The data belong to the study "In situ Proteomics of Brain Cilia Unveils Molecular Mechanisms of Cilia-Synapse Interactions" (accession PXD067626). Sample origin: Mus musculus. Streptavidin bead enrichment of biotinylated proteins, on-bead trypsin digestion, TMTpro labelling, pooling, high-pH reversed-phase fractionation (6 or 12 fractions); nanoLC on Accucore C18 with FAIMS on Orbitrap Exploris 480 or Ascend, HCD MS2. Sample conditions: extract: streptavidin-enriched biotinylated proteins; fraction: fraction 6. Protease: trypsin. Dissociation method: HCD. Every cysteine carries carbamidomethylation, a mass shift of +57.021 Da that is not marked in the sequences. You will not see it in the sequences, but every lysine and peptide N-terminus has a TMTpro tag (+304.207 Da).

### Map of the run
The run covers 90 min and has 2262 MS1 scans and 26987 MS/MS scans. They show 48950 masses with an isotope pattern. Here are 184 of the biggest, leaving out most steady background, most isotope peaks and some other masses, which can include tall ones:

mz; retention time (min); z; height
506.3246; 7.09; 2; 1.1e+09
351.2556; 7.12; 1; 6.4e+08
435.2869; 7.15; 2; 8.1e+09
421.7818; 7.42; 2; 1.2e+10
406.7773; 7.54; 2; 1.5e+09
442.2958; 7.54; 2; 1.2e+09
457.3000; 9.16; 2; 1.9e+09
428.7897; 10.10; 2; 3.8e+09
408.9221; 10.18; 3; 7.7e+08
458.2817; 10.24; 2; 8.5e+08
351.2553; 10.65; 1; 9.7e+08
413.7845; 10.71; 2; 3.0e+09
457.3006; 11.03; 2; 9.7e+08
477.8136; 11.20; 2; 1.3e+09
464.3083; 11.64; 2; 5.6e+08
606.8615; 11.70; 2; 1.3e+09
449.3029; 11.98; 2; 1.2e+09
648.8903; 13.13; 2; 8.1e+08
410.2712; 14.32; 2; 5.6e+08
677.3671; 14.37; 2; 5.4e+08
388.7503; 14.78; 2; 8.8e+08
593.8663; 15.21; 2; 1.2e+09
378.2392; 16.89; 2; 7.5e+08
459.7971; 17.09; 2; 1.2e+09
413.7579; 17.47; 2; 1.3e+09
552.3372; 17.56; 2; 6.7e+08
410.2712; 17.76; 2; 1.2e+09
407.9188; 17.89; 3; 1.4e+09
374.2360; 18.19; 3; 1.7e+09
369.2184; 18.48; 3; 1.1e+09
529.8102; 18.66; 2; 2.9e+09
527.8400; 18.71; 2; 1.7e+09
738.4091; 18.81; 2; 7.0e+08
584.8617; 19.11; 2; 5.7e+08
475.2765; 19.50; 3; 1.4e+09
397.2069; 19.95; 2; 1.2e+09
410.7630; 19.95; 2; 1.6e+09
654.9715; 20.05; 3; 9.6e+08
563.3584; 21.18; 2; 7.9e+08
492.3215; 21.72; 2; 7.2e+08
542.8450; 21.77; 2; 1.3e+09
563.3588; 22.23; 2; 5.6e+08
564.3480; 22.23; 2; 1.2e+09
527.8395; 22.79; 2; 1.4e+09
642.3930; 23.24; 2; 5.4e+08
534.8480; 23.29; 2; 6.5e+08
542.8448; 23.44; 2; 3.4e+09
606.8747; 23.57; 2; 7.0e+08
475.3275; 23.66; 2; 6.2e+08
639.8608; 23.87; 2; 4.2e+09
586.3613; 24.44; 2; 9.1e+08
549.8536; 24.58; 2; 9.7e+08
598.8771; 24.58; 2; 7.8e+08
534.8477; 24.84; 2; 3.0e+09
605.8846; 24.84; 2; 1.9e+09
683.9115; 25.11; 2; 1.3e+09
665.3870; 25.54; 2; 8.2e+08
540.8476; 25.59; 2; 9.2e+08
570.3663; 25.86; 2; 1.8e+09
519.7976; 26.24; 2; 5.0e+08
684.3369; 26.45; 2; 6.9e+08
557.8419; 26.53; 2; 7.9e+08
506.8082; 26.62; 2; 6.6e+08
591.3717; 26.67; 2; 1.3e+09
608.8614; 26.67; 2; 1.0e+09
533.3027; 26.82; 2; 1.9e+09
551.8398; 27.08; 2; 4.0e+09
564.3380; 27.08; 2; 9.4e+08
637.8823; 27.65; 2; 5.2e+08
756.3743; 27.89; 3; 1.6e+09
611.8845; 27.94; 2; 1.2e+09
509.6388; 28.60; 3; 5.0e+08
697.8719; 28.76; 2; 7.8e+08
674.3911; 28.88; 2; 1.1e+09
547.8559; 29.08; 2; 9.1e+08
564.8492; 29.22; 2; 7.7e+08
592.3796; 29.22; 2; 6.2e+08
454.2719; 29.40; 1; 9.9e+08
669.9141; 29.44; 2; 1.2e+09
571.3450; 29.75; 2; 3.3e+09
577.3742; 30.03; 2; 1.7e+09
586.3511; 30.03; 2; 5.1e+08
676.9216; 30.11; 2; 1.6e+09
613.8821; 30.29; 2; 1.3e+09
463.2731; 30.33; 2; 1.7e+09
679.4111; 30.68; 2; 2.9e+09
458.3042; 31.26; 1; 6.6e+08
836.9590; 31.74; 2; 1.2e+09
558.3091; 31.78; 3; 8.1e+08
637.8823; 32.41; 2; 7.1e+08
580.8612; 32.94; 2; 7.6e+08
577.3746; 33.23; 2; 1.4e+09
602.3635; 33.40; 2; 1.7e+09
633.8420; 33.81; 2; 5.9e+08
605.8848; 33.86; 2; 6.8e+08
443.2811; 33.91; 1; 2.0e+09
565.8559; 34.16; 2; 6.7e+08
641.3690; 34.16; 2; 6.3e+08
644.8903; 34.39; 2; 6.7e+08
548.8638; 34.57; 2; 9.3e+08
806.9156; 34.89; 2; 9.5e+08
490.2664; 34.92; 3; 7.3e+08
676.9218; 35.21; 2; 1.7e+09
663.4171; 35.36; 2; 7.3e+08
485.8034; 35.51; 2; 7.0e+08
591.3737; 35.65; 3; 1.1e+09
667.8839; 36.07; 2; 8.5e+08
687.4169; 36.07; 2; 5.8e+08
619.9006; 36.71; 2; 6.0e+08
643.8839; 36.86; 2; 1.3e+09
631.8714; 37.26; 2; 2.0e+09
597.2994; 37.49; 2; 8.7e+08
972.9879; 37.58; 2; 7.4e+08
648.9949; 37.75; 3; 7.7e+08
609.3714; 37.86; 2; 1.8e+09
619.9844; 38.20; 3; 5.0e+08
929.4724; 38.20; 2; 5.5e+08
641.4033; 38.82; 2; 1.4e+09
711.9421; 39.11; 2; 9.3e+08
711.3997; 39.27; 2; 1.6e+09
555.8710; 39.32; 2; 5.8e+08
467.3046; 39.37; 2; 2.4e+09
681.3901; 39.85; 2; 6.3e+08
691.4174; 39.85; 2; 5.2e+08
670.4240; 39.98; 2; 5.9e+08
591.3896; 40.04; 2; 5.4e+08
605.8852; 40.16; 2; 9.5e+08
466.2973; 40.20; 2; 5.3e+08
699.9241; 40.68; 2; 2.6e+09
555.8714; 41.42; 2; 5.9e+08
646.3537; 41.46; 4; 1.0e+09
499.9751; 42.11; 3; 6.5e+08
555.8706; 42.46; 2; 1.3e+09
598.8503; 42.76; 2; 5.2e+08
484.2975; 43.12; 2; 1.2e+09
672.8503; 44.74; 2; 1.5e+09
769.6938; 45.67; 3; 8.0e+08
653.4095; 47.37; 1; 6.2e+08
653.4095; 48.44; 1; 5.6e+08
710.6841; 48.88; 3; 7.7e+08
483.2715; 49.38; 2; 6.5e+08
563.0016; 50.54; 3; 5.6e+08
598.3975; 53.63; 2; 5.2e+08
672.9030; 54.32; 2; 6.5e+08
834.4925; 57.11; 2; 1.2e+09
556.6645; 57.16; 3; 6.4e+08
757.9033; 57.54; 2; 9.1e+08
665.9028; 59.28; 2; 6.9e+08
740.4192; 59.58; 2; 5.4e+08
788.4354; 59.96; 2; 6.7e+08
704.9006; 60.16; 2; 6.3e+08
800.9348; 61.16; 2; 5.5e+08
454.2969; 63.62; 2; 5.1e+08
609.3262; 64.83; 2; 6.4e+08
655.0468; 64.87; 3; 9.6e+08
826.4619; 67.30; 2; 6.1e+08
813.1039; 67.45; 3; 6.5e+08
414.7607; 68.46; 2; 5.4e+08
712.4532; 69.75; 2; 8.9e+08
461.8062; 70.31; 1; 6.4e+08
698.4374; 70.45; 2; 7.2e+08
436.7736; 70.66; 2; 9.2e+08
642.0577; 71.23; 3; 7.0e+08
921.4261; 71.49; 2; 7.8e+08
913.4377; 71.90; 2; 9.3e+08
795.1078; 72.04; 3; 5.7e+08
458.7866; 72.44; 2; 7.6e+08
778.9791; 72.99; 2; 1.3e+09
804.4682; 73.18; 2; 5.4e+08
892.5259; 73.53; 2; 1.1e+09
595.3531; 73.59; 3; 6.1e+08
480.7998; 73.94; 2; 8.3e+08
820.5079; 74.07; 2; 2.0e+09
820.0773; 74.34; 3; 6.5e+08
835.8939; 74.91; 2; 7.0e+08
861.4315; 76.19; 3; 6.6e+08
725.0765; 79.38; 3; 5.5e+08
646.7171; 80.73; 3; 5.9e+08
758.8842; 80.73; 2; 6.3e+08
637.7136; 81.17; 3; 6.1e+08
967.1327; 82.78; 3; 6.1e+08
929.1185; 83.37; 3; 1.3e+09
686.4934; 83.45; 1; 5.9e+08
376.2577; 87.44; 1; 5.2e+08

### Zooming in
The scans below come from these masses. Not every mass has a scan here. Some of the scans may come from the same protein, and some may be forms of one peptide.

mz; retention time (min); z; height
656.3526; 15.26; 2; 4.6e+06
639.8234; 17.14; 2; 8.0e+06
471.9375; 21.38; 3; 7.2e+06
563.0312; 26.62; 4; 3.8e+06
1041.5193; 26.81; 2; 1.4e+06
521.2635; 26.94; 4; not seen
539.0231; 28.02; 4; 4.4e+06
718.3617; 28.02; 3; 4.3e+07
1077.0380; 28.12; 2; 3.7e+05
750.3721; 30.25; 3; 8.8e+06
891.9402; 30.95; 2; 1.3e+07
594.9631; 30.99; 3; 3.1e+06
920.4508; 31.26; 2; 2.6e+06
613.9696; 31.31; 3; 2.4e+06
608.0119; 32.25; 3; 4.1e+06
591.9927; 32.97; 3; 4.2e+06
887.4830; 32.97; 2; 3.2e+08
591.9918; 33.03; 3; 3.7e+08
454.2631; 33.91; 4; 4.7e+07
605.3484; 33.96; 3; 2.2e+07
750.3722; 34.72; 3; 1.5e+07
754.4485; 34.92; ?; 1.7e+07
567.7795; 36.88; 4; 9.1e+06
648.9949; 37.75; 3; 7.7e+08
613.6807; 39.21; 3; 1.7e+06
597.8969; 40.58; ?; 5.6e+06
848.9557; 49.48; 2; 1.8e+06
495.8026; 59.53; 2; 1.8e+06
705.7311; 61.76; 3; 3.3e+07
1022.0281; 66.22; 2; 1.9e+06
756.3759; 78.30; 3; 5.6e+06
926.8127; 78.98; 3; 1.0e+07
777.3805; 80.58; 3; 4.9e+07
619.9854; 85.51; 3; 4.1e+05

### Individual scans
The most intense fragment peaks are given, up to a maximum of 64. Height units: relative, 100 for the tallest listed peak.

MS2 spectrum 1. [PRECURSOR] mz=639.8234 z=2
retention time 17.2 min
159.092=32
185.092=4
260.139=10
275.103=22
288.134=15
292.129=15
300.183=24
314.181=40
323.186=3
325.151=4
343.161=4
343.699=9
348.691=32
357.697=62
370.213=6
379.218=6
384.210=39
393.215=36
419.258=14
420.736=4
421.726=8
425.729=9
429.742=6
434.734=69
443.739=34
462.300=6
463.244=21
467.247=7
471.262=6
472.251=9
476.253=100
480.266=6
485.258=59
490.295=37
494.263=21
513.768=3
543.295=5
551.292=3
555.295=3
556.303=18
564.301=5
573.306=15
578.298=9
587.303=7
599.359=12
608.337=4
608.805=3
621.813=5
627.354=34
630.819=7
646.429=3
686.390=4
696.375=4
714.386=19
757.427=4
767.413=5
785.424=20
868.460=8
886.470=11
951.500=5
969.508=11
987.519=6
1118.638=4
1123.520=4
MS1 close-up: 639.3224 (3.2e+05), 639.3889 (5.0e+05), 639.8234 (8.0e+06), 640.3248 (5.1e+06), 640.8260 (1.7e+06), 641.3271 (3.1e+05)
Proposed peptides:
1) NAHSATTWS - 99%
Protein: Streptavidin (P22629, Streptomyces avidinii), a common contaminant
What each peak is: W immonium (159.092) | TW-CO internal (260.139) | TW internal (288.134) | y2 (292.129) | b4-H2O++ (348.691) | b4++ (357.697) | b5-H2O++ (384.210) | b5++ (393.215) | b1 (419.258) | b6-H2O++ (434.734) | b6++ (443.739) | a2 (462.300) | b7-H2O++ (485.258) | b2 (490.295) | b7++ (494.263) | b8-H2O++ (578.298) | b8++ (587.303) | a3 (599.359) | b3 (627.354) | precursor-H2O++ (630.819) | a4 (686.390) | b4-H2O (696.375) | b4 (714.386) | a5 (757.427) | b5-H2O (767.413) | b5 (785.424) | b6-H2O (868.460) | b6 (886.470) | b7-H2O (969.508) | b7 (987.519)

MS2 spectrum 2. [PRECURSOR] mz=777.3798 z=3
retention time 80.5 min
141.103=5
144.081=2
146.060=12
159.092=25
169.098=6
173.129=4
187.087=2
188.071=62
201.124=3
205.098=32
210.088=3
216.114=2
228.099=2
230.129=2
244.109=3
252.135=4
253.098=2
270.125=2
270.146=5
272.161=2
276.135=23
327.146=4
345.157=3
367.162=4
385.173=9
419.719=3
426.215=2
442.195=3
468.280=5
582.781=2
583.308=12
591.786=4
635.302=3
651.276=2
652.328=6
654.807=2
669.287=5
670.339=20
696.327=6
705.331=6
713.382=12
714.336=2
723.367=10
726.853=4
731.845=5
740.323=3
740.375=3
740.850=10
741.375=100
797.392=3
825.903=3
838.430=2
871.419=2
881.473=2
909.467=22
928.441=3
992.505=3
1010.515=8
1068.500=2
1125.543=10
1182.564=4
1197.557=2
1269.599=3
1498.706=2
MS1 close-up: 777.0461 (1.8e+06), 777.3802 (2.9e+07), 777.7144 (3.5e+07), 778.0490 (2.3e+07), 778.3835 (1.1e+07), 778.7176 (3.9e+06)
Proposed peptides:
1) YDSAPATDGSGTALGWTVAW - 99%
Protein: Streptavidin (P22629, Streptomyces avidinii), a common contaminant
What each peak is: AP-CO internal (141.103) | W immonium (159.092) | AP internal (169.098) | TV-CO internal (173.129) | y1-H2O (187.087) | TV internal (201.124) | y1 (205.098) | GW-CO internal (216.114) | GW internal (244.109) | PAT-H2O internal (252.135) | PAT internal (270.146) | TVA internal (272.161) | y2 (276.135) | GWT-H2O internal (327.146) | GWT internal (345.157) | PATD internal (385.173) | PATDG internal (442.195) | b1 (468.280) | b2 (583.308) | b3-H2O (652.328) | b3 (670.339) | a4 (713.382) | b4-H2O (723.367) | b4 (741.375) | b5 (838.430) | a6 (881.473) | b6 (909.467) | b7-H2O (992.505) | b7 (1010.515) | b8 (1125.543) | b9 (1182.564) | b10 (1269.599) | b13 (1498.706)

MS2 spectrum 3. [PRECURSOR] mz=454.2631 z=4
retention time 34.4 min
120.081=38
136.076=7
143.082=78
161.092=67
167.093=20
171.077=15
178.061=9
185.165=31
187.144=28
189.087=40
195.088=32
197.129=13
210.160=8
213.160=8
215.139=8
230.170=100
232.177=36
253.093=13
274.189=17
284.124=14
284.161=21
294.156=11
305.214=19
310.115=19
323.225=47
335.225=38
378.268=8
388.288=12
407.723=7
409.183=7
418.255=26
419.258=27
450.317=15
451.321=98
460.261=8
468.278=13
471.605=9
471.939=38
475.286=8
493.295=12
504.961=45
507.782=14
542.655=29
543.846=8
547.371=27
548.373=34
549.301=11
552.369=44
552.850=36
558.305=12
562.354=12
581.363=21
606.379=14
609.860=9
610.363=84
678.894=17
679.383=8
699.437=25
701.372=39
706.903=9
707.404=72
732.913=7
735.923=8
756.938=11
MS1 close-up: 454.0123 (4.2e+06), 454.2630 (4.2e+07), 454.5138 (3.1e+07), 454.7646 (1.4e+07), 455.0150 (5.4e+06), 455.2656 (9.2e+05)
Proposed peptides:
1) STLVGHDTFTK - 99%
Protein: Streptavidin (P22629, Streptomyces avidinii), a common contaminant
What each peak is: F immonium (120.081) | intact tag (305.214) | y1 (451.321) | b2-H2O (475.286) | b2 (493.295) | b7++ (507.782) | b8-H2O++ (549.301) | y2 (552.369) | b8++ (558.305) | b3 (606.379) | y3 (699.437)

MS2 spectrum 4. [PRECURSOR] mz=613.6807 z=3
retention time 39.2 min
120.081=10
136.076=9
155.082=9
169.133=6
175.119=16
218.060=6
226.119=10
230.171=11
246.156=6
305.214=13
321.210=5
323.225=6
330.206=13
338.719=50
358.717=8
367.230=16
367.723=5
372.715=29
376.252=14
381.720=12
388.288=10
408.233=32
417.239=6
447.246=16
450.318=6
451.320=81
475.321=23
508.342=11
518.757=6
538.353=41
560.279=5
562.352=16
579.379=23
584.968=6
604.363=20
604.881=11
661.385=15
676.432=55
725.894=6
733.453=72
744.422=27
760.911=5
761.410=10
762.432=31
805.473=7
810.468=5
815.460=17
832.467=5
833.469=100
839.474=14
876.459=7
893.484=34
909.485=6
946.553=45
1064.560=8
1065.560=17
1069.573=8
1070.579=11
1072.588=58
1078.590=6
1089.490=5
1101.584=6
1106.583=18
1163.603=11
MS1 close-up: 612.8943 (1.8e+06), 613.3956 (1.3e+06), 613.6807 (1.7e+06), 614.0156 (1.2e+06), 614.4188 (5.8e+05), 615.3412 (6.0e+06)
Proposed peptides:
1) AVEGTALCGPQK - 99%
Protein: 12S rRNA N(4)-cytidine methyltransferase METTL15 (Mettl15, Q9DCL4)
What each peak is: GP internal (155.082) | CG internal (218.060) | PQ internal (226.119) | intact tag (305.214) | y3-NH3++ (330.206) | y3++ (338.719) | y4-NH3++ (358.717) | y4++ (367.230) | b1 (376.252) | y5++ (447.246) | y1 (451.320) | b2 (475.321) | y2-NH3 (562.352) | y2 (579.379) | b3 (604.363) | b4 (661.385) | y3 (676.432) | y4 (733.453) | b5-H2O (744.422) | b5 (762.432) | a6 (805.473) | b6-H2O (815.460) | b6 (833.469) | y5-NH3 (876.459) | y5 (893.484) | b7 (946.553) | a8 (1078.590) | b8 (1106.583) | b9 (1163.603)

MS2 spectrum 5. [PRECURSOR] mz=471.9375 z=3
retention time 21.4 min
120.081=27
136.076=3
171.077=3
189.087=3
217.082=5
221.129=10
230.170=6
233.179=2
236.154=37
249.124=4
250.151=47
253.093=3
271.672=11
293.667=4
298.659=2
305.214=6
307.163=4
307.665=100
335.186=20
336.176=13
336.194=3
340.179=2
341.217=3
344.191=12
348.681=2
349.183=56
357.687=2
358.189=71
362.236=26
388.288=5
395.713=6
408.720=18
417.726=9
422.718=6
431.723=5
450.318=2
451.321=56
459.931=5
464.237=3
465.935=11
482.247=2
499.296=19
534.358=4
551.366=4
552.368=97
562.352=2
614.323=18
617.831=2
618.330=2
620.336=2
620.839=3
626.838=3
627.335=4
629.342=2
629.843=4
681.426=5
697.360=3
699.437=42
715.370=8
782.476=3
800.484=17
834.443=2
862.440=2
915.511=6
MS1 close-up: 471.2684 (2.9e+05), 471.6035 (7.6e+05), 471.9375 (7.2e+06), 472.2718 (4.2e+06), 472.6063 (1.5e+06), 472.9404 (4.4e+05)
Against scan 3, this peptide measures about 400.23 Da lighter. Recurring here: that scan's y1, y2 and y3. Shifted by that mass, divided by the ion's charge: that scan's b7++ to 307.665 (b3++ here), b8++ to 358.189 (b4++ here).
Proposed peptides:
1) GHDTFTK - 99%
Protein: Streptavidin (P22629, Streptomyces avidinii), a common contaminant
What each peak is: F immonium (120.081) | DT-CO internal (189.087) | DT internal (217.082) | TF-CO internal (221.129) | TF internal (249.124) | b2++ (250.151) | HD internal (253.093) | b3-H2O++ (298.659) | intact tag (305.214) | b3++ (307.665) | y3-H2O++ (341.217) | b4-H2O++ (349.183) | b4++ (358.189) | b1 (362.236) | b5-H2O++ (422.718) | b5++ (431.723) | y1 (451.321) | precursor-H2O+++ (465.935) | b6++ (482.247) | b2 (499.296) | y2-H2O (534.358) | y2 (552.368) | b3 (614.323) | y3-H2O (681.426) | b4-H2O (697.360) | y3 (699.437) | b4 (715.370) | y4-H2O (782.476) | y4 (800.484) | a5 (834.443) | b5 (862.440) | y5 (915.511)

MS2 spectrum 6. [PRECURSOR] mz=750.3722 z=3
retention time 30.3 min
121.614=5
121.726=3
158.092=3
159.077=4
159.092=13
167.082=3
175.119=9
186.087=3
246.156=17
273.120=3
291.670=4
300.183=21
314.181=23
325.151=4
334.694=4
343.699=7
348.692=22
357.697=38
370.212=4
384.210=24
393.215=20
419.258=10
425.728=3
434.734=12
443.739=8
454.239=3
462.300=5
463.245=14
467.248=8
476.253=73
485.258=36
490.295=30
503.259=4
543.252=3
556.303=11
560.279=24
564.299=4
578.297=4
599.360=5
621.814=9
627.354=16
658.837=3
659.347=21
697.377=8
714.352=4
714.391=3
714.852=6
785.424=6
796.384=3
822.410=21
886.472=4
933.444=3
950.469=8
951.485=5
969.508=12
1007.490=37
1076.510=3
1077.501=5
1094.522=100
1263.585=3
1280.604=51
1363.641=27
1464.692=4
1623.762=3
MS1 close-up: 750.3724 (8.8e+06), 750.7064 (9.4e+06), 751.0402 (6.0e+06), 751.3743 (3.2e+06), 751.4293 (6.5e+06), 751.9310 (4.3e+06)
Relative to scan 1, this peptide measures about 970.46 Da heavier. The peaks in common include that scan's b2, b3, b4, b4++, b5, b5++, b6 and b6++.
Proposed peptides:
1) NAHSATT(-h2o)WSGQYVGGAEAR - 90%
Protein: Streptavidin (P22629, Streptomyces avidinii), a common contaminant
What each peak is: y1-NH3 (158.092) | SA internal (159.077) | W immonium (159.092) | y1 (175.119) | GQ internal (186.087) | y2 (246.156) | SGQ internal (273.120) | b3++ (314.181) | b4-H2O++ (348.692) | b4++ (357.697) | b5-H2O++ (384.210) | b5++ (393.215) | b1 (419.258) | b6-H2O++ (434.734) | b6++ (443.739) | a2 (462.300) | b7-H2O++ (476.253) | b7++ (485.258) | b2 (490.295) | y5 (503.259) | y6-NH3 (543.252) | y6 (560.279) | b8++ (578.297) | a3 (599.360) | b9++ (621.814) | b3 (627.354) | y7 (659.347) | b11++ (714.352) | b4 (714.391) | b11++ isotope (714.852) | b5 (785.424) | y8 (822.410) | b6 (886.472) | y9-NH3 (933.444) | y9 (950.469) | b7 (969.508) | y10 (1007.490) | y11-H2O (1076.510) | y11-NH3 (1077.501) | y11 (1094.522) | y12-NH3 (1263.585) | y12 (1280.604) | y13 (1363.641) | y14 (1464.692)

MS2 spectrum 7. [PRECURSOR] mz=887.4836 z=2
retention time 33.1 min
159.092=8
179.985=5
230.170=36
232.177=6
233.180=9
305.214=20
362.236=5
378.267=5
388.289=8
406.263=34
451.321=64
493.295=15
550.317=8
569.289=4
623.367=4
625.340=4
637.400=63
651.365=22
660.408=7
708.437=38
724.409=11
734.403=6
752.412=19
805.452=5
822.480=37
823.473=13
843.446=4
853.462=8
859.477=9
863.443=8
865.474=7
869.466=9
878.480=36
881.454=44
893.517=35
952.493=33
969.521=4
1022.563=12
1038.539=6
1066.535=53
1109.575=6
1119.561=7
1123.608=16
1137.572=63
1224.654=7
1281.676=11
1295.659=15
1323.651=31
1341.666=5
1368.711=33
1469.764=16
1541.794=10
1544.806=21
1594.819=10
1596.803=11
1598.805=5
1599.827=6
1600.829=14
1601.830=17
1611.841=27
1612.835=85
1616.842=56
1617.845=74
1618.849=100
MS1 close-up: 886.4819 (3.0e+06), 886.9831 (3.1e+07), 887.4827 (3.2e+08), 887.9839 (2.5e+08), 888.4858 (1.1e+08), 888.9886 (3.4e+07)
Proposed peptides:
1) TSGTTEANAWK - 99%
Protein: Streptavidin (P22629, Streptomyces avidinii), a common contaminant
What each peak is: W immonium (159.092) | intact tag (305.214) | a1 (378.267) | b1 (406.263) | y1 (451.321) | b2 (493.295) | b3 (550.317) | a4 (623.367) | y2 (637.400) | b4 (651.365) | y3 (708.437) | b5-H2O (734.403) | b5 (752.412) | y4-NH3 (805.452) | y4 (822.480) | a6 (853.462) | b6-H2O (863.443) | precursor-H2O++ (878.480) | b6 (881.454) | y5 (893.517) | b7 (952.493) | y6 (1022.563) | a8 (1038.539) | b8 (1066.535) | a9 (1109.575) | b9-H2O (1119.561) | y7 (1123.608) | b9 (1137.572) | y8 (1224.654) | y9 (1281.676) | a10 (1295.659) | b10 (1323.651) | y10 (1368.711)

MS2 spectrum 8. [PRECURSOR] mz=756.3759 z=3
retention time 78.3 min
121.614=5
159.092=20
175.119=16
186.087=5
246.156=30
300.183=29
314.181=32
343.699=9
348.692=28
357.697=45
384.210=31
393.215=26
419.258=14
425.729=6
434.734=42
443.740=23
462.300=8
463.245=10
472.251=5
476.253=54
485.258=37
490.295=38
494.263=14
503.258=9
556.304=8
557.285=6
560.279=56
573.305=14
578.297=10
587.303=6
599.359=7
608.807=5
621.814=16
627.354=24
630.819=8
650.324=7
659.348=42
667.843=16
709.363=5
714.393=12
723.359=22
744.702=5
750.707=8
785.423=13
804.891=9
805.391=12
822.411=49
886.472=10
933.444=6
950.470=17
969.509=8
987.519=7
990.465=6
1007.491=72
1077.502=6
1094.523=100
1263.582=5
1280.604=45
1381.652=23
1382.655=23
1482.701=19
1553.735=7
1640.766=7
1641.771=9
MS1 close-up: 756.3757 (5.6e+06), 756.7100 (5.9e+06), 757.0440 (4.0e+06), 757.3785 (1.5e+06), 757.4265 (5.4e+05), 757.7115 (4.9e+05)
Against scan 6, the neutral mass is about 18.01 Da heavier. The peaks in common include scan 6's y5, y6, y7, y8, y9, y10, y11 and y12. Moved by the same mass, divided by the ion's charge: that scan's b7 to 987.519, b7++ to 494.263, b8++ to 587.303, b9++ to 630.819, b11++ to 723.359.
Proposed peptides:
1) NAHSATTWSGQYVGGAEAR - 99%
Protein: Streptavidin (P22629, Streptomyces avidinii), a common contaminant
What each peak is: W immonium (159.092) | y1 (175.119) | GQ internal (186.087) | y2 (246.156) | b3++ (314.181) | b4-H2O++ (348.692) | b4++ (357.697) | b5-H2O++ (384.210) | b5++ (393.215) | b1 (419.258) | b6-H2O++ (434.734) | b6++ (443.740) | a2 (462.300) | b7-H2O++ (485.258) | b2 (490.295) | b7++ (494.263) | y5 (503.258) | y6 (560.279) | b8-H2O++ (578.297) | b8++ (587.303) | a3 (599.359) | b9-H2O++ (621.814) | b3 (627.354) | b9++ (630.819) | b10-H2O++ (650.324) | y7 (659.348) | b4 (714.393) | b11++ (723.359) | precursor-NH3+++ (750.707) | b5 (785.423) | b12++ (804.891) | y8-NH3 (805.391) | y8 (822.411) | b6 (886.472) | y9-NH3 (933.444) | y9 (950.470) | b7-H2O (969.509) | b7 (987.519) | y10-NH3 (990.465) | y10 (1007.491) | y11-NH3 (1077.502) | y11 (1094.523) | y12-NH3 (1263.582) | y12 (1280.604) | y13 (1381.652) | y13 isotope (1382.655) | y14 (1482.701) | y15 (1553.735) | y16 (1640.766) | y16 isotope (1641.771)

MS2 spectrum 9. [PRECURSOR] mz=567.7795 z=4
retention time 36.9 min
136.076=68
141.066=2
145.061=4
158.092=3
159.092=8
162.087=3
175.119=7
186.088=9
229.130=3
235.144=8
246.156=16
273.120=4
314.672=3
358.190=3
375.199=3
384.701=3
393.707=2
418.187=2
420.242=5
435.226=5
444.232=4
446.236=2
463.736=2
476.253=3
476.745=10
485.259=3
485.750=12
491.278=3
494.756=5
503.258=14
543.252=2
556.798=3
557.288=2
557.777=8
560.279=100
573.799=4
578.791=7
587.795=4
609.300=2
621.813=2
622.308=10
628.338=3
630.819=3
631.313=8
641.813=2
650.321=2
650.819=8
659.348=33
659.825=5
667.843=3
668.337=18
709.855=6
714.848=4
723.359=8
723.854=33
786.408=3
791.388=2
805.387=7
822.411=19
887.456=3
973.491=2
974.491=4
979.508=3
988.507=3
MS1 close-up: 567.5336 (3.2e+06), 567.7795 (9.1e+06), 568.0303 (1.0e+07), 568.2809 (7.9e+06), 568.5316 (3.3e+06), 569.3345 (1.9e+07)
Against scan 8, this peptide measures about 0.98 Da heavier. Shared peaks include scan 8's y1, y2, y5, y6, y7 and y8. Moved by the same mass, divided by the ion's charge: that scan's b1 to 420.242, b2 to 491.278, b3 to 628.338, b3++ to 314.672, b4++ to 358.190.
Proposed peptides:
1) N(deam)AHSATTWSGQYVGGAEAR - 99%
Protein: Streptavidin (P22629, Streptomyces avidinii), a common contaminant
What each peak is: Y immonium (136.076) | SG internal (145.061) | y1-NH3 (158.092) | W immonium (159.092) | y1 (175.119) | GQ internal (186.088) | y2-NH3 (229.130) | y2 (246.156) | SGQ internal (273.120) | b3++ (314.672) | b4++ (358.190) | y3 (375.199) | b5-H2O++ (384.701) | b5++ (393.707) | b1 (420.242) | b6-H2O++ (435.226) | b6++ (444.232) | y4 (446.236) | b7-H2O++ (485.750) | b2 (491.278) | b7++ (494.756) | y5 (503.258) | y6-NH3 (543.252) | y6 (560.279) | b8-H2O++ (578.791) | b8++ (587.795) | b9-H2O++ (622.308) | b3 (628.338) | b9++ (631.313) | b10-H2O++ (650.819) | y7 (659.348) | b10++ (659.825) | b11-H2O++ (714.848) | b11++ (723.854) | b5 (786.408) | b12++ (805.387) | y8 (822.411) | b6 (887.456) | b7 (988.507)

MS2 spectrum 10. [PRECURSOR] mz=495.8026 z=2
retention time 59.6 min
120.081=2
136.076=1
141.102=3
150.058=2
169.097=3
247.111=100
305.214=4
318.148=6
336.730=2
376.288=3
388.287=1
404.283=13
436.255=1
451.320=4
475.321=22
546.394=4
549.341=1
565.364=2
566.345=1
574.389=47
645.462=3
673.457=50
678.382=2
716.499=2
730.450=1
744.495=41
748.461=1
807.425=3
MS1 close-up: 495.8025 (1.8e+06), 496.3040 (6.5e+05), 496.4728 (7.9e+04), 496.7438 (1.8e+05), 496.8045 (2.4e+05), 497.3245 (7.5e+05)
Proposed peptides:
1) VAVVAPM - 99%
Protein: CRK SH3-binding GNRP (Rapgef1, Q3UHC1)
What each peak is: AP-CO internal (141.102) | y1 (150.058) | AP internal (169.097) | y2 (247.111) | intact tag (305.214) | y3 (318.148) | a1 (376.288) | b1 (404.283) | b2 (475.321) | a3 (546.394) | b3 (574.389) | a4 (645.462) | b4 (673.457) | a5 (716.499) | b5 (744.495)

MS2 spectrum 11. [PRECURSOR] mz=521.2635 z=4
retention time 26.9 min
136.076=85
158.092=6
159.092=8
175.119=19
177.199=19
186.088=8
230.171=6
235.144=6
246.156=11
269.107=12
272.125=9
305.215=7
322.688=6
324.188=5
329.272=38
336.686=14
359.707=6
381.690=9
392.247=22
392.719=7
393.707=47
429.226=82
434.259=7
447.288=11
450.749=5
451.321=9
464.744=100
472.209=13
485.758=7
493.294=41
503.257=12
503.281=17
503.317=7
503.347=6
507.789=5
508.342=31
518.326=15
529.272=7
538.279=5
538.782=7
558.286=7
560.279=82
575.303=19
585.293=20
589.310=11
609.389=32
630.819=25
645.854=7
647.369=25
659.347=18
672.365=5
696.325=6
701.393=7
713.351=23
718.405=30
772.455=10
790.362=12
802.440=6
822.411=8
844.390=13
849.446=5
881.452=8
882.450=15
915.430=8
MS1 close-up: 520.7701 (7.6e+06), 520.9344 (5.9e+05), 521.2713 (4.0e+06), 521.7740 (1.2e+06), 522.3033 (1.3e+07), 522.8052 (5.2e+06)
Relative to scan 8, the neutral mass is about 185.08 Da lighter. Shared peaks include scan 8's y1, y2, y5, y6, y7 and y8. Shifted by that mass, divided by the ion's charge: scan 8's b6 to 701.393 (b4 here), b7 to 802.440 (b5 here), b9++ to 538.279 (b7++ here), b11++ to 630.819 (b9++ here).
Proposed peptides:
1) HSATTWSGQYVGGAEAR - 98%
Protein: Streptavidin (P22629, Streptomyces avidinii), a common contaminant
What each peak is: Y immonium (136.076) | y1-NH3 (158.092) | W immonium (159.092) | y1 (175.119) | GGA internal (186.088) | y2 (246.156) | AEA internal (272.125) | intact tag (305.215) | b5-H2O++ (392.719) | b6-H2O++ (485.758) | y5 (503.257) | b7-H2O++ (529.272) | b7++ (538.279) | b7++ isotope (538.782) | y6 (560.279) | b9++ (630.819) | y7 (659.347) | b4 (701.393) | b5 (802.440) | y8 (822.411)

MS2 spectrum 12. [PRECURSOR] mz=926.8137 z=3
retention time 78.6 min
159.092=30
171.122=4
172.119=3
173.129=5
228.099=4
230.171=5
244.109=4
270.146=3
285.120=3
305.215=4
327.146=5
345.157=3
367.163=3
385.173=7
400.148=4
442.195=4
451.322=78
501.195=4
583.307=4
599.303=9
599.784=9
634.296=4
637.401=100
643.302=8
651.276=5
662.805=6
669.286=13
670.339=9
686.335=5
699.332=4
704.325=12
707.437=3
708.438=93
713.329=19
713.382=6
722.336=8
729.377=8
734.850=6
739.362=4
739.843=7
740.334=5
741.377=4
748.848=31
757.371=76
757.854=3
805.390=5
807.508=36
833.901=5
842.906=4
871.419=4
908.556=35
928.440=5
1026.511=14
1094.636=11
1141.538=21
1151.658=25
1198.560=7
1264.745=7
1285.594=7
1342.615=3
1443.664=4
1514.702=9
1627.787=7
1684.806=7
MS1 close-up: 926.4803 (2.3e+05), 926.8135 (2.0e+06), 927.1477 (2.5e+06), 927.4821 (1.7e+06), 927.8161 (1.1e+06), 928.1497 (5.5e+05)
Proposed peptides: no confident match

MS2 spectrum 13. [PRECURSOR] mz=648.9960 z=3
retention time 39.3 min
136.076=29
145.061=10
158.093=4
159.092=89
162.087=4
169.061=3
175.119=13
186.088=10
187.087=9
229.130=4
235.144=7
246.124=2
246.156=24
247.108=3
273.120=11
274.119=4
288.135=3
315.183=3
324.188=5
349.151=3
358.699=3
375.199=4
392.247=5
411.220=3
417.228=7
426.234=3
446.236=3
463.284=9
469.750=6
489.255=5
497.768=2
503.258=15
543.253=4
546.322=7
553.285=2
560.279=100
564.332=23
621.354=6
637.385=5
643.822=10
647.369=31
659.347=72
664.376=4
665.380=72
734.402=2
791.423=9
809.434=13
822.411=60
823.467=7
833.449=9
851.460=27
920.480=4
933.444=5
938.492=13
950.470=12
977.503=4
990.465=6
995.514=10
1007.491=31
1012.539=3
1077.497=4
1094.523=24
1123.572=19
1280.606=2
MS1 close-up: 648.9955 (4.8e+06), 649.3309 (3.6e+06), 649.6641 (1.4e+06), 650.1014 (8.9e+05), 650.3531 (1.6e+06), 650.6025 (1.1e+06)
Compared with scan 11, the neutral mass is about 137.06 Da lighter. Recurring here: that scan's y1, y2, y5, y6, y7 and y8. Moved by the same mass: scan 11's b4 to 564.332 (b3 here), b5 to 665.380 (b4 here).
Proposed peptides:
1) SATTWSGQYVGGAEAR - 99%
Protein: Streptavidin (P22629, Streptomyces avidinii), a common contaminant
What each peak is: Y immonium (136.076) | SG internal (145.061) | y1-NH3 (158.093) | W immonium (159.092) | y1 (175.119) | GQ internal (186.088) | y2-NH3 (229.130) | WS-CO internal (246.124) | y2 (246.156) | SGQ internal (273.120) | WS internal (274.119) | TW internal (288.135) | GQY internal (349.151) | y3 (375.199) | b1 (392.247) | y4 (446.236) | b2 (463.284) | y5 (503.258) | y6-NH3 (543.253) | b3-H2O (546.322) | y6 (560.279) | b3 (564.332) | a4 (637.385) | b4-H2O (647.369) | y7 (659.347) | b4 (665.380) | y8 (822.411) | a5 (823.467) | b5-H2O (833.449) | b5 (851.460) | b6-H2O (920.480) | y9-NH3 (933.444) | b6 (938.492) | y9 (950.470) | b7-H2O (977.503) | y10-NH3 (990.465) | b7 (995.514) | y10 (1007.491) | y11-NH3 (1077.497) | y11 (1094.523) | b8 (1123.572) | y12 (1280.606)

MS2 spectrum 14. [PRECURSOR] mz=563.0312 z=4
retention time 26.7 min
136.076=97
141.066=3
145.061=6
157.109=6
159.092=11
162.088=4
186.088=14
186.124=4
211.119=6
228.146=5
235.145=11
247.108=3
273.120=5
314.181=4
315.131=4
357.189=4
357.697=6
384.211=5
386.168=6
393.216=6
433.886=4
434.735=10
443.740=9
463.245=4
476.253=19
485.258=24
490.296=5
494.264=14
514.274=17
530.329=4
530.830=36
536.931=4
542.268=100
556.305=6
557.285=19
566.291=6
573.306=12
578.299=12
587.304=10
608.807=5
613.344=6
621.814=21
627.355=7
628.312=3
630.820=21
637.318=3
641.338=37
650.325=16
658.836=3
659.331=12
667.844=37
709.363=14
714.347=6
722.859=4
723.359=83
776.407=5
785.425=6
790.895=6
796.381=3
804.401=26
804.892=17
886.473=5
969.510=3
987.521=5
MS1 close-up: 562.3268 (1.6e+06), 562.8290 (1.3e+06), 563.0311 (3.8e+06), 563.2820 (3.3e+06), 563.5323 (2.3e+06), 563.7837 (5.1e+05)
Proposed peptides: no confident match

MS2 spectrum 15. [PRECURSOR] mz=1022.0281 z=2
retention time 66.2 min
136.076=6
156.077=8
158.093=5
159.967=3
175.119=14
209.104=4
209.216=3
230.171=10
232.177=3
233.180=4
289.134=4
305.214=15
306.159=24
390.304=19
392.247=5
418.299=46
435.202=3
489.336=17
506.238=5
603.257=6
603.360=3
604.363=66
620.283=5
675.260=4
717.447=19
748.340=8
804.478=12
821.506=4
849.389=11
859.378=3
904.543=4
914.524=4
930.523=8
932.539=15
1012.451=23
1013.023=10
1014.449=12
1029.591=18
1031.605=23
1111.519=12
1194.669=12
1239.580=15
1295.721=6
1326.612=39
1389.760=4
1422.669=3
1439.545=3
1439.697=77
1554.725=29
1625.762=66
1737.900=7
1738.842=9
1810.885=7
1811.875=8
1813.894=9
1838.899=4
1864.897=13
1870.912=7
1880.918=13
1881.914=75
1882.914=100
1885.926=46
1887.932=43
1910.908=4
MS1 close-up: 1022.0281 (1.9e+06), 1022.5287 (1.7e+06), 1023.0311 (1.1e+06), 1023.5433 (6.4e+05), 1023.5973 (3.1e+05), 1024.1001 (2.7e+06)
Proposed peptides:
1) IADISQVYTQNAEMR - 99%
Protein: Proteasome subunit alpha type-6 (Psma6, Q9QUM9)
What each peak is: Y immonium (136.076) | y1-NH3 (158.093) | y1 (175.119) | y2-NH3 (289.134) | intact tag (305.214) | y2 (306.159) | a1 (390.304) | b1 (418.299) | y3 (435.202) | b2 (489.336) | y4 (506.238) | y5-NH3 (603.257) | b3 (604.363) | y5 (620.283) | b4 (717.447) | y6 (748.340) | b5 (804.478) | y7 (849.389) | a6 (904.543) | b6-H2O (914.524) | b6 (932.539) | y8 (1012.451) | precursor-H2O++ (1013.023) | b7 (1031.605) | y9 (1111.519) | b8 (1194.669) | y10 (1239.580) | b9 (1295.721) | y11 (1326.612) | y12-NH3 (1422.669) | y12 (1439.697) | y13 (1554.725) | y14 (1625.762) | b13 (1737.900)

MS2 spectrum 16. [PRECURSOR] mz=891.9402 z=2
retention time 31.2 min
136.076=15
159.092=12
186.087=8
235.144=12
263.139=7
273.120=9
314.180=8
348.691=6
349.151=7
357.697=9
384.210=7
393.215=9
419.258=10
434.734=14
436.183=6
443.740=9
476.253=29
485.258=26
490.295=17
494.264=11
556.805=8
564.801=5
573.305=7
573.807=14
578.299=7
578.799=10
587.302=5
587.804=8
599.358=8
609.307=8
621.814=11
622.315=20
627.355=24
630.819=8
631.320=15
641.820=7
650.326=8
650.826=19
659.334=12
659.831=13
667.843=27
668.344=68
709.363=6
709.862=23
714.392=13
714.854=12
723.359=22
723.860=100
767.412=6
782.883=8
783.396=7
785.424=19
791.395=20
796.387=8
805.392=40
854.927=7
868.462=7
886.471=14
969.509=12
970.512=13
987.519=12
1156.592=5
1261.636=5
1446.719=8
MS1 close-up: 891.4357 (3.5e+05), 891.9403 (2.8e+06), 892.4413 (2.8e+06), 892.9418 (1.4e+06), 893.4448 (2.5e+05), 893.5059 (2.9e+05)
Relative to scan 8, the neutral mass is about 484.24 Da lighter. Shared peaks include that scan's b4, b5, b6, b7, b7++, b8++, b9++ and b11++.
Proposed peptides:
1) NAHSATTWSGQYVG - 99%
Protein: Streptavidin (P22629, Streptomyces avidinii), a common contaminant
What each peak is: Y immonium (136.076) | W immonium (159.092) | SGQ internal (273.120) | GQY internal (349.151) | b1 (419.258) | SGQY internal (436.183) | b7-H2O++ (485.258) | b2 (490.295) | b7++ (494.264) | b8-H2O++ (578.299) | b8-H2O++ isotope (578.799) | b8++ (587.302) | a3 (599.358) | b9-H2O++ (621.814) | b3 (627.355) | b9++ (630.819) | b10-H2O++ (650.326) | b10++ (659.334) | b10++ isotope (659.831) | b4 (714.392) | b11++ (723.359) | b5-H2O (767.412) | b5 (785.424) | b6-H2O (868.462) | b6 (886.471) | b7-H2O (969.509) | b7-H2O isotope (970.512) | b7 (987.519)

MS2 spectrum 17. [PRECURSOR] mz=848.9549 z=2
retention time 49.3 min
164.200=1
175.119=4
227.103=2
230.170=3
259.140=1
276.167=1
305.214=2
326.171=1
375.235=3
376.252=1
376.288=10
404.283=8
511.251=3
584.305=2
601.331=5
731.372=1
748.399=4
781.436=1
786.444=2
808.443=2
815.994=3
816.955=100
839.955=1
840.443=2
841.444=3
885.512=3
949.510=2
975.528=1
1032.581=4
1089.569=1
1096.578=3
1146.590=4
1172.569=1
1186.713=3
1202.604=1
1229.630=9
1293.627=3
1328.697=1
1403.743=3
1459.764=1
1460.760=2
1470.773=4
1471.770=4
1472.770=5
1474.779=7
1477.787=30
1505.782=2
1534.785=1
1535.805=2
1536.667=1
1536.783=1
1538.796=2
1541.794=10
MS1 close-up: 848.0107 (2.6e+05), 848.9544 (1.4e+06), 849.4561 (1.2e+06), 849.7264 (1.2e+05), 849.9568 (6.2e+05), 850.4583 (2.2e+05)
Proposed peptides:
1) VM(ox)GNQVFPEVTR - 99%
Protein: Plakophilin-1 (Pkp1, P97350)
What each peak is: y1 (175.119) | y2-NH3 (259.140) | y2 (276.167) | intact tag (305.214) | PEV internal (326.171) | y3 (375.235) | a1 (376.288) | b1 (404.283) | y5-NH3 (584.305) | y5 (601.331) | y6-NH3 (731.372) | y6 (748.399) | b5-CH4SO (786.444) | precursor-CH4SO++ (816.955) | precursor-H2O++ (839.955) | precursor-NH3++ (840.443) | b6-CH4SO (885.512) | b6 (949.510) | y8 (975.528) | b7-CH4SO (1032.581) | y9 (1089.569) | b7 (1096.578) | y10 (1146.590) | y11-CH4SO (1229.630) | y11 (1293.627) | b10-H2O (1403.743)

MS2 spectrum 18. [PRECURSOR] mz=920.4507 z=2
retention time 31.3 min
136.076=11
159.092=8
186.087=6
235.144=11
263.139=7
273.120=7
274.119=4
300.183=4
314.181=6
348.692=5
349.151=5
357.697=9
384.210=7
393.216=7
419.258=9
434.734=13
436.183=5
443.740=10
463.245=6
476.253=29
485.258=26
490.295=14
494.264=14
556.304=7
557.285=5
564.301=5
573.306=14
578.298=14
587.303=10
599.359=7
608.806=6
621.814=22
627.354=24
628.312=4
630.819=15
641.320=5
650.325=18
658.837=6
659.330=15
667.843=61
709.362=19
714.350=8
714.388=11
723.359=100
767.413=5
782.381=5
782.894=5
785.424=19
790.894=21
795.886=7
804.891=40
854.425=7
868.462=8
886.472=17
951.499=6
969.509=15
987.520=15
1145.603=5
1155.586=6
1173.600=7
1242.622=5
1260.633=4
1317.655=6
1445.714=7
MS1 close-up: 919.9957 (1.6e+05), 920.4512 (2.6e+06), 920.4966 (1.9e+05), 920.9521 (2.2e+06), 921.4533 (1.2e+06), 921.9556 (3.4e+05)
Against scan 16, the neutral mass is about 57.02 Da heavier. Recurring here: scan 16's b5, b6, b7, b7++, b8++, b9++, b10++ and b11++.
Proposed peptides:
1) NAHSATTWSGQYVGG - 99%
Protein: Streptavidin (P22629, Streptomyces avidinii), a common contaminant
What each peak is: Y immonium (136.076) | W immonium (159.092) | GQ internal (186.087) | YV-CO internal (235.144) | YV internal (263.139) | SGQ internal (273.120) | WS internal (274.119) | GQY internal (349.151) | b1 (419.258) | SGQY internal (436.183) | b7-H2O++ (485.258) | b2 (490.295) | b7++ (494.264) | b8-H2O++ (578.298) | b8++ (587.303) | a3 (599.359) | b9-H2O++ (621.814) | b3 (627.354) | b9++ (630.819) | b10-H2O++ (650.325) | b10++ (659.330) | b11-H2O++ (714.350) | b4 (714.388) | b11++ (723.359) | b5-H2O (767.413) | b5 (785.424) | b12-H2O++ (795.886) | b12++ (804.891) | b13++ (854.425) | b6-H2O (868.462) | b6 (886.472) | b7-H2O (969.509) | b7 (987.520) | a8 (1145.603) | b8-H2O (1155.586) | b8 (1173.600) | b9-H2O (1242.622) | b9 (1260.633) | b10 (1317.655) | b11 (1445.714)

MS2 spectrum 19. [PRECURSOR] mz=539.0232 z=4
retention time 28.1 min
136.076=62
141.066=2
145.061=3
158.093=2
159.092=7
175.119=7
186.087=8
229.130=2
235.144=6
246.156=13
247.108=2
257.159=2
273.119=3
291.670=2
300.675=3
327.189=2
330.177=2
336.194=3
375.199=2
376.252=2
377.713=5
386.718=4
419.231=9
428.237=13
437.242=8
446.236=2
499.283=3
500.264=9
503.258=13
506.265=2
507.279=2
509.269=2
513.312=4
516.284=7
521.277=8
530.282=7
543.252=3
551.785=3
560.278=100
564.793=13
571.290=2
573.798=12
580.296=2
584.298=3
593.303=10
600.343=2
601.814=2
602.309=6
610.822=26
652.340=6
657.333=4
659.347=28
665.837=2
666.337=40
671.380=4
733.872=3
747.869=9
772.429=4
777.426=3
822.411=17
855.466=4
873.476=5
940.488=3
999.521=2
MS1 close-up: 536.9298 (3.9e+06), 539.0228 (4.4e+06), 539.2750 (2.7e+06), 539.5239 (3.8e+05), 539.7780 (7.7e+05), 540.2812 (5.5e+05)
Relative to scan 11, the neutral mass is about 71.04 Da heavier. The peaks in common include that scan's y1, y2, y5, y6, y7 and y8. Shifted by that mass, divided by the ion's charge: scan 11's b4 to 772.429 (b5 here), b5 to 873.476 (b6 here), b7++ to 573.798 (b8++ here), b9++ to 666.337 (b10++ here).
Proposed peptides:
1) AHSATTWSGQYVGGAEAR - 99%
Protein: Streptavidin (P22629, Streptomyces avidinii), a common contaminant
What each peak is: Y immonium (136.076) | SG internal (145.061) | y1-NH3 (158.093) | W immonium (159.092) | y1 (175.119) | GQ internal (186.087) | y2-NH3 (229.130) | y2 (246.156) | b2++ (257.159) | SGQ internal (273.119) | b3-H2O++ (291.670) | b3++ (300.675) | b4-H2O++ (327.189) | y7++ (330.177) | b4++ (336.194) | y3 (375.199) | b1 (376.252) | b5-H2O++ (377.713) | b5++ (386.718) | b6-H2O++ (428.237) | b6++ (437.242) | y4 (446.236) | y5 (503.258) | b2 (513.312) | b7-H2O++ (521.277) | b7++ (530.282) | y6-NH3 (543.252) | y6 (560.278) | b8-H2O++ (564.793) | b8++ (573.798) | b9-H2O++ (593.303) | b3 (600.343) | b9++ (602.309) | b10-H2O++ (657.333) | y7 (659.347) | b10++ (666.337) | b4 (671.380) | b11++ (747.869) | b5 (772.429) | y8 (822.411) | b6-H2O (855.466) | b6 (873.476)

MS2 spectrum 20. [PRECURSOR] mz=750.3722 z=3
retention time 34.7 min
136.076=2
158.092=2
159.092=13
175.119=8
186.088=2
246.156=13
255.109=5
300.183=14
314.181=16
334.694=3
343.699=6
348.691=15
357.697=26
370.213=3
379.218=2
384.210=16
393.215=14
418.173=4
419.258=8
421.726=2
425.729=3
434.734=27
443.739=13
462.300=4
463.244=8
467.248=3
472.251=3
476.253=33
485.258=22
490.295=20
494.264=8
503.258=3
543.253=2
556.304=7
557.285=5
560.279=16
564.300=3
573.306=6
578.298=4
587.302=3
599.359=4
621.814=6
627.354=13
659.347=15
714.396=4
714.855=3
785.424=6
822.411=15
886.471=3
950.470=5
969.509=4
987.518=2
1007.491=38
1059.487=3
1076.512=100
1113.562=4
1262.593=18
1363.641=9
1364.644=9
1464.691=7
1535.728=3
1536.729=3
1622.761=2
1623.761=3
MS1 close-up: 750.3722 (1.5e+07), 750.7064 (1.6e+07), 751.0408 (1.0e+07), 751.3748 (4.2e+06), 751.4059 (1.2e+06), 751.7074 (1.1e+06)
The same precursor as scan 6, but 4 min later. A modification may sit on another residue here, which would move the fragments between the two sites. Recurring here: that scan's y5, y6, y7, y8, y9, y10, y13 and y14.
Proposed peptides:
1) NAHSATTWS(-h2o)GQYVGGAEAR - 90%
Protein: Streptavidin (P22629, Streptomyces avidinii), a common contaminant
What each peak is: Y immonium (136.076) | y1-NH3 (158.092) | W immonium (159.092) | y1 (175.119) | GQ internal (186.088) | y2 (246.156) | S(-h2o)GQ internal (255.109) | b3++ (314.181) | b4-H2O++ (348.691) | b4++ (357.697) | b5-H2O++ (384.210) | b5++ (393.215) | S(-h2o)GQY internal (418.173) | b1 (419.258) | b6-H2O++ (434.734) | b6++ (443.739) | a2 (462.300) | b7-H2O++ (485.258) | b2 (490.295) | b7++ (494.264) | y5 (503.258) | y6-NH3 (543.253) | y6 (560.279) | b8-H2O++ (578.298) | b8++ (587.302) | a3 (599.359) | b9++ (621.814) | b3 (627.354) | y7 (659.347) | b5 (785.424) | y8 (822.411) | b6 (886.471) | y9 (950.470) | b7-H2O (969.509) | b7 (987.518) | y10 (1007.491) | y11-NH3 (1059.487) | y11 (1076.512) | y12 (1262.593) | y13 (1363.641) | y13 isotope (1364.644) | y14 (1464.691) | y15 (1535.728) | y15 isotope (1536.729) | y16 (1622.761) | y16 isotope (1623.761)

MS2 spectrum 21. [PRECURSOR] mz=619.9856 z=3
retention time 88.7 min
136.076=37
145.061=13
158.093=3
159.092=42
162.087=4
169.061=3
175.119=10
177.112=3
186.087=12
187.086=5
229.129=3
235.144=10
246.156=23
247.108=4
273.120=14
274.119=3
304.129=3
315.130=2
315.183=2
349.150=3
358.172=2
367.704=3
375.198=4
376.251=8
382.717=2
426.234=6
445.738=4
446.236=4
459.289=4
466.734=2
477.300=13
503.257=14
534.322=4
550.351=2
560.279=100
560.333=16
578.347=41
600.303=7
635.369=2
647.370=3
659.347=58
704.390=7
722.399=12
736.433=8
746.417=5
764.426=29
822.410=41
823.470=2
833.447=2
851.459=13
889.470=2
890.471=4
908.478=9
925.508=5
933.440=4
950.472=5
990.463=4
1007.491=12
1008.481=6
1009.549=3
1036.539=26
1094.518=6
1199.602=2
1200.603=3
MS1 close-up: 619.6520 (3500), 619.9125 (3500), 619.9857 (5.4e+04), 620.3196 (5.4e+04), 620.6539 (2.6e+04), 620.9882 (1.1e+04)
Against scan 13, the neutral mass is about 87.03 Da lighter. The peaks in common include that scan's y4, y5, y6, y7, y8, y9, y10 and y11. Moved by the same mass: that scan's b2 to 376.251 (b1 here), b3 to 477.300 (b2 here), b4 to 578.347 (b3 here), b5 to 764.426 (b4 here), b6 to 851.459 (b5 here).
Proposed peptides:
1) ATTWSGQYVGGAEAR - 99%
Protein: Streptavidin (P22629, Streptomyces avidinii), a common contaminant
What each peak is: Y immonium (136.076) | SG internal (145.061) | y1-NH3 (158.093) | W immonium (159.092) | y1 (175.119) | GQ internal (186.087) | y2-NH3 (229.129) | y2 (246.156) | SGQ internal (273.120) | WS internal (274.119) | GGAE internal (315.130) | GQY internal (349.150) | y3-NH3 (358.172) | y3 (375.198) | b1 (376.251) | y4 (446.236) | b2-H2O (459.289) | y9-H2O++ (466.734) | b2 (477.300) | y5 (503.257) | a3 (550.351) | y6 (560.279) | b3-H2O (560.333) | b3 (578.347) | y7 (659.347) | a4 (736.433) | b4-H2O (746.417) | b4 (764.426) | y8 (822.410) | b5-H2O (833.447) | b5 (851.459) | b6-H2O (890.471) | b6 (908.478) | y9-NH3 (933.440) | y9 (950.472) | y10-NH3 (990.463) | y10 (1007.491) | b7 (1036.539) | y11 (1094.518) | b8 (1199.602) | b8 isotope (1200.603)

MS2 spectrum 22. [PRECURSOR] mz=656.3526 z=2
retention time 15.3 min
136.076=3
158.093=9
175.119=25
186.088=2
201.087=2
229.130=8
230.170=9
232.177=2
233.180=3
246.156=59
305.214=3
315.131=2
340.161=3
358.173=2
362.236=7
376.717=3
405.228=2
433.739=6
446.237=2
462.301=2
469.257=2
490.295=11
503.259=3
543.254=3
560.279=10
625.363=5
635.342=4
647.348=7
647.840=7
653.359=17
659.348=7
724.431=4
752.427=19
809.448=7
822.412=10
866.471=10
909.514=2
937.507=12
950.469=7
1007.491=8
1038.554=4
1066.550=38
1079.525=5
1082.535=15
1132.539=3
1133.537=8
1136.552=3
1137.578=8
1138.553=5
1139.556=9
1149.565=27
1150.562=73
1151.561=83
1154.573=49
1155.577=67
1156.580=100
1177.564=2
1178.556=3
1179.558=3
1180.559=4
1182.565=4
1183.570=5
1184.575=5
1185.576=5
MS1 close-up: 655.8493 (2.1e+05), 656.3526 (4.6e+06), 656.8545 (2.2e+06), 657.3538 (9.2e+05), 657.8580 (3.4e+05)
Against scan 21, this peptide measures about 546.24 Da lighter. The peaks in common include that scan's y1, y2, y4, y5, y6, y7, y8 and y9. Shifted by that mass: scan 21's b6 to 362.236 (b1 here), b7 to 490.295 (b2 here), b8 to 653.359 (b3 here).
Proposed peptides:
1) GQYVGGAEAR - 99%
Protein: Streptavidin (P22629, Streptomyces avidinii), a common contaminant
What each peak is: Y immonium (136.076) | y1-NH3 (158.093) | y1 (175.119) | GGA internal (186.088) | y2-NH3 (229.130) | y2 (246.156) | intact tag (305.214) | GGAE internal (315.131) | y3-NH3 (358.173) | b1 (362.236) | y4 (446.237) | a2 (462.301) | b2 (490.295) | y5 (503.259) | y6-NH3 (543.254) | y6 (560.279) | a3 (625.363) | b3-H2O (635.342) | precursor-H2O++ (647.348) | precursor-NH3++ (647.840) | b3 (653.359) | y7 (659.348) | a4 (724.431) | b4 (752.427) | b5 (809.448) | y8 (822.412) | b6 (866.471) | a7 (909.514) | b7 (937.507) | y9 (950.469) | a8 (1038.554) | b8 (1066.550) | b9 (1137.578)

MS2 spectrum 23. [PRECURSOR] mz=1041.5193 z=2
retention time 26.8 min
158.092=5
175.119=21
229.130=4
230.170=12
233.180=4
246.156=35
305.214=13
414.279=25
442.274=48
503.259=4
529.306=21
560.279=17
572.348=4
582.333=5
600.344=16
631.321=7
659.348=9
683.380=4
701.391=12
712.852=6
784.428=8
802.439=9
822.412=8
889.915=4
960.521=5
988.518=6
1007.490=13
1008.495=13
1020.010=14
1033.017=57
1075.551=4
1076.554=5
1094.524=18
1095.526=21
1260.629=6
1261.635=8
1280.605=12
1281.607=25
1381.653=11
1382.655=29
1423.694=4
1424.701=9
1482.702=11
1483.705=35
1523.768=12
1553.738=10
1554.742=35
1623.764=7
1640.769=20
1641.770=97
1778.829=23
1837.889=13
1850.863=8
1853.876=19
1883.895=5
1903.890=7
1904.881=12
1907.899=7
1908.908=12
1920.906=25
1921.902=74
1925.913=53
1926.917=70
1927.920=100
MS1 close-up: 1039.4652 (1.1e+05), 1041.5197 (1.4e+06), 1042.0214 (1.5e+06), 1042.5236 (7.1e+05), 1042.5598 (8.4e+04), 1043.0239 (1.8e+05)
Same neutral mass as scan 11, in a different charge state and at about the same time. The peaks in common include scan 11's b4, b5, y1, y2, y5, y6, y7 and y8.
Proposed peptides:
1) HSATTWSGQYVGGAEAR - 99%
Protein: Streptavidin (P22629, Streptomyces avidinii), a common contaminant
What each peak is: y1-NH3 (158.092) | y1 (175.119) | y2-NH3 (229.130) | y2 (246.156) | intact tag (305.214) | a1 (414.279) | b1 (442.274) | y5 (503.259) | b2 (529.306) | y6 (560.279) | a3 (572.348) | b3-H2O (582.333) | b3 (600.344) | y7 (659.348) | b4-H2O (683.380) | b4 (701.391) | b5-H2O (784.428) | b5 (802.439) | y8 (822.412) | a6 (960.521) | b6 (988.518) | y10 (1007.490) | y10 isotope (1008.495) | precursor-NH3++ (1033.017) | b7 (1075.551) | b7 isotope (1076.554) | y11 (1094.524) | y11 isotope (1095.526) | b9 (1260.629) | b9 isotope (1261.635) | y12 (1280.605) | y13 (1381.653) | b10 (1423.694) | y14 (1482.702) | y15 (1553.738) | y16 (1640.769)

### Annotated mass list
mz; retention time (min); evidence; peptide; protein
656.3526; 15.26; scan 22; GQYVGGAEAR; Streptavidin (P22629) of Streptomyces avidinii, a contaminant
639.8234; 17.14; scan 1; NAHSATTWS; Streptavidin (P22629) of Streptomyces avidinii, a contaminant
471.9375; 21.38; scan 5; GHDTFTK; Streptavidin (P22629) of Streptomyces avidinii, a contaminant
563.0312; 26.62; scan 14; not assigned; -
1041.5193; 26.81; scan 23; HSATTWSGQYVGGAEAR; Streptavidin (P22629) of Streptomyces avidinii, a contaminant
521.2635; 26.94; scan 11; HSATTWSGQYVGGAEAR; Streptavidin (P22629) of Streptomyces avidinii, a contaminant
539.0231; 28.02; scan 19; AHSATTWSGQYVGGAEAR; Streptavidin (P22629) of Streptomyces avidinii, a contaminant
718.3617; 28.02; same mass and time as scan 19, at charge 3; AHSATTWSGQYVGGAEAR; Streptavidin (P22629) of Streptomyces avidinii, a contaminant
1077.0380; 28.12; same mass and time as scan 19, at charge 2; AHSATTWSGQYVGGAEAR; Streptavidin (P22629) of Streptomyces avidinii, a contaminant
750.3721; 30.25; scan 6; NAHSATT(-h2o)WSGQYVGGAEAR; Streptavidin (P22629) of Streptomyces avidinii, a contaminant
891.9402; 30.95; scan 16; NAHSATTWSGQYVG; Streptavidin (P22629) of Streptomyces avidinii, a contaminant
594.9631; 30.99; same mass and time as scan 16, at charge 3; NAHSATTWSGQYVG; Streptavidin (P22629) of Streptomyces avidinii, a contaminant
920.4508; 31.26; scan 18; NAHSATTWSGQYVGG; Streptavidin (P22629) of Streptomyces avidinii, a contaminant
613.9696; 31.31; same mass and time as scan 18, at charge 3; NAHSATTWSGQYVGG; Streptavidin (P22629) of Streptomyces avidinii, a contaminant
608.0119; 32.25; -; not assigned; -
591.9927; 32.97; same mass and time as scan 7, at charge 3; TSGTTEANAWK; Streptavidin (P22629) of Streptomyces avidinii, a contaminant
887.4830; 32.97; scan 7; TSGTTEANAWK; Streptavidin (P22629) of Streptomyces avidinii, a contaminant
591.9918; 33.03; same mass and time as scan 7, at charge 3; TSGTTEANAWK; Streptavidin (P22629) of Streptomyces avidinii, a contaminant
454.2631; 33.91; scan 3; STLVGHDTFTK; Streptavidin (P22629) of Streptomyces avidinii, a contaminant
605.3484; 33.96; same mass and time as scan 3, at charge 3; STLVGHDTFTK; Streptavidin (P22629) of Streptomyces avidinii, a contaminant
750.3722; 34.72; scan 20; NAHSATTWS(-h2o)GQYVGGAEAR; Streptavidin (P22629) of Streptomyces avidinii, a contaminant
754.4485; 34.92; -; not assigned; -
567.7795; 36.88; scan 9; N(deam)AHSATTWSGQYVGGAEAR; Streptavidin (P22629) of Streptomyces avidinii, a contaminant
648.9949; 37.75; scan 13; SATTWSGQYVGGAEAR; Streptavidin (P22629) of Streptomyces avidinii, a contaminant
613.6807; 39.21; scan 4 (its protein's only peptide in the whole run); AVEGTALCGPQK; Mettl15 (rests on one peptide)
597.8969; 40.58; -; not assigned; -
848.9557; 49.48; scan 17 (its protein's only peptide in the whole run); VM(ox)GNQVFPEVTR; Pkp1 (rests on one peptide)
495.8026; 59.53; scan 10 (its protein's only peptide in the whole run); VAVVAPM; Rapgef1 (rests on one peptide)
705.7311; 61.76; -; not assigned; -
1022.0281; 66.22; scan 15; IADISQVYTQNAEMR; Psma6
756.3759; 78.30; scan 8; NAHSATTWSGQYVGGAEAR; Streptavidin (P22629) of Streptomyces avidinii, a contaminant
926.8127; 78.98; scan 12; not assigned; -
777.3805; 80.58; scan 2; YDSAPATDGSGTALGWTVAW; Streptavidin (P22629) of Streptomyces avidinii, a contaminant
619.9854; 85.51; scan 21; ATTWSGQYVGGAEAR; Streptavidin (P22629) of Streptomyces avidinii, a contaminant

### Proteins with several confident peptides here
- Scans 1, 2, 3, 5, 6, 7, 8, 9, 11, 13, 16, 18, 19, 20, 21, 22 and 23: 13 peptides of Streptavidin (P22629, Streptomyces avidinii), a common contaminant. These scans cover residues 84-103, 109-127 and 135-156 of its 183 residues.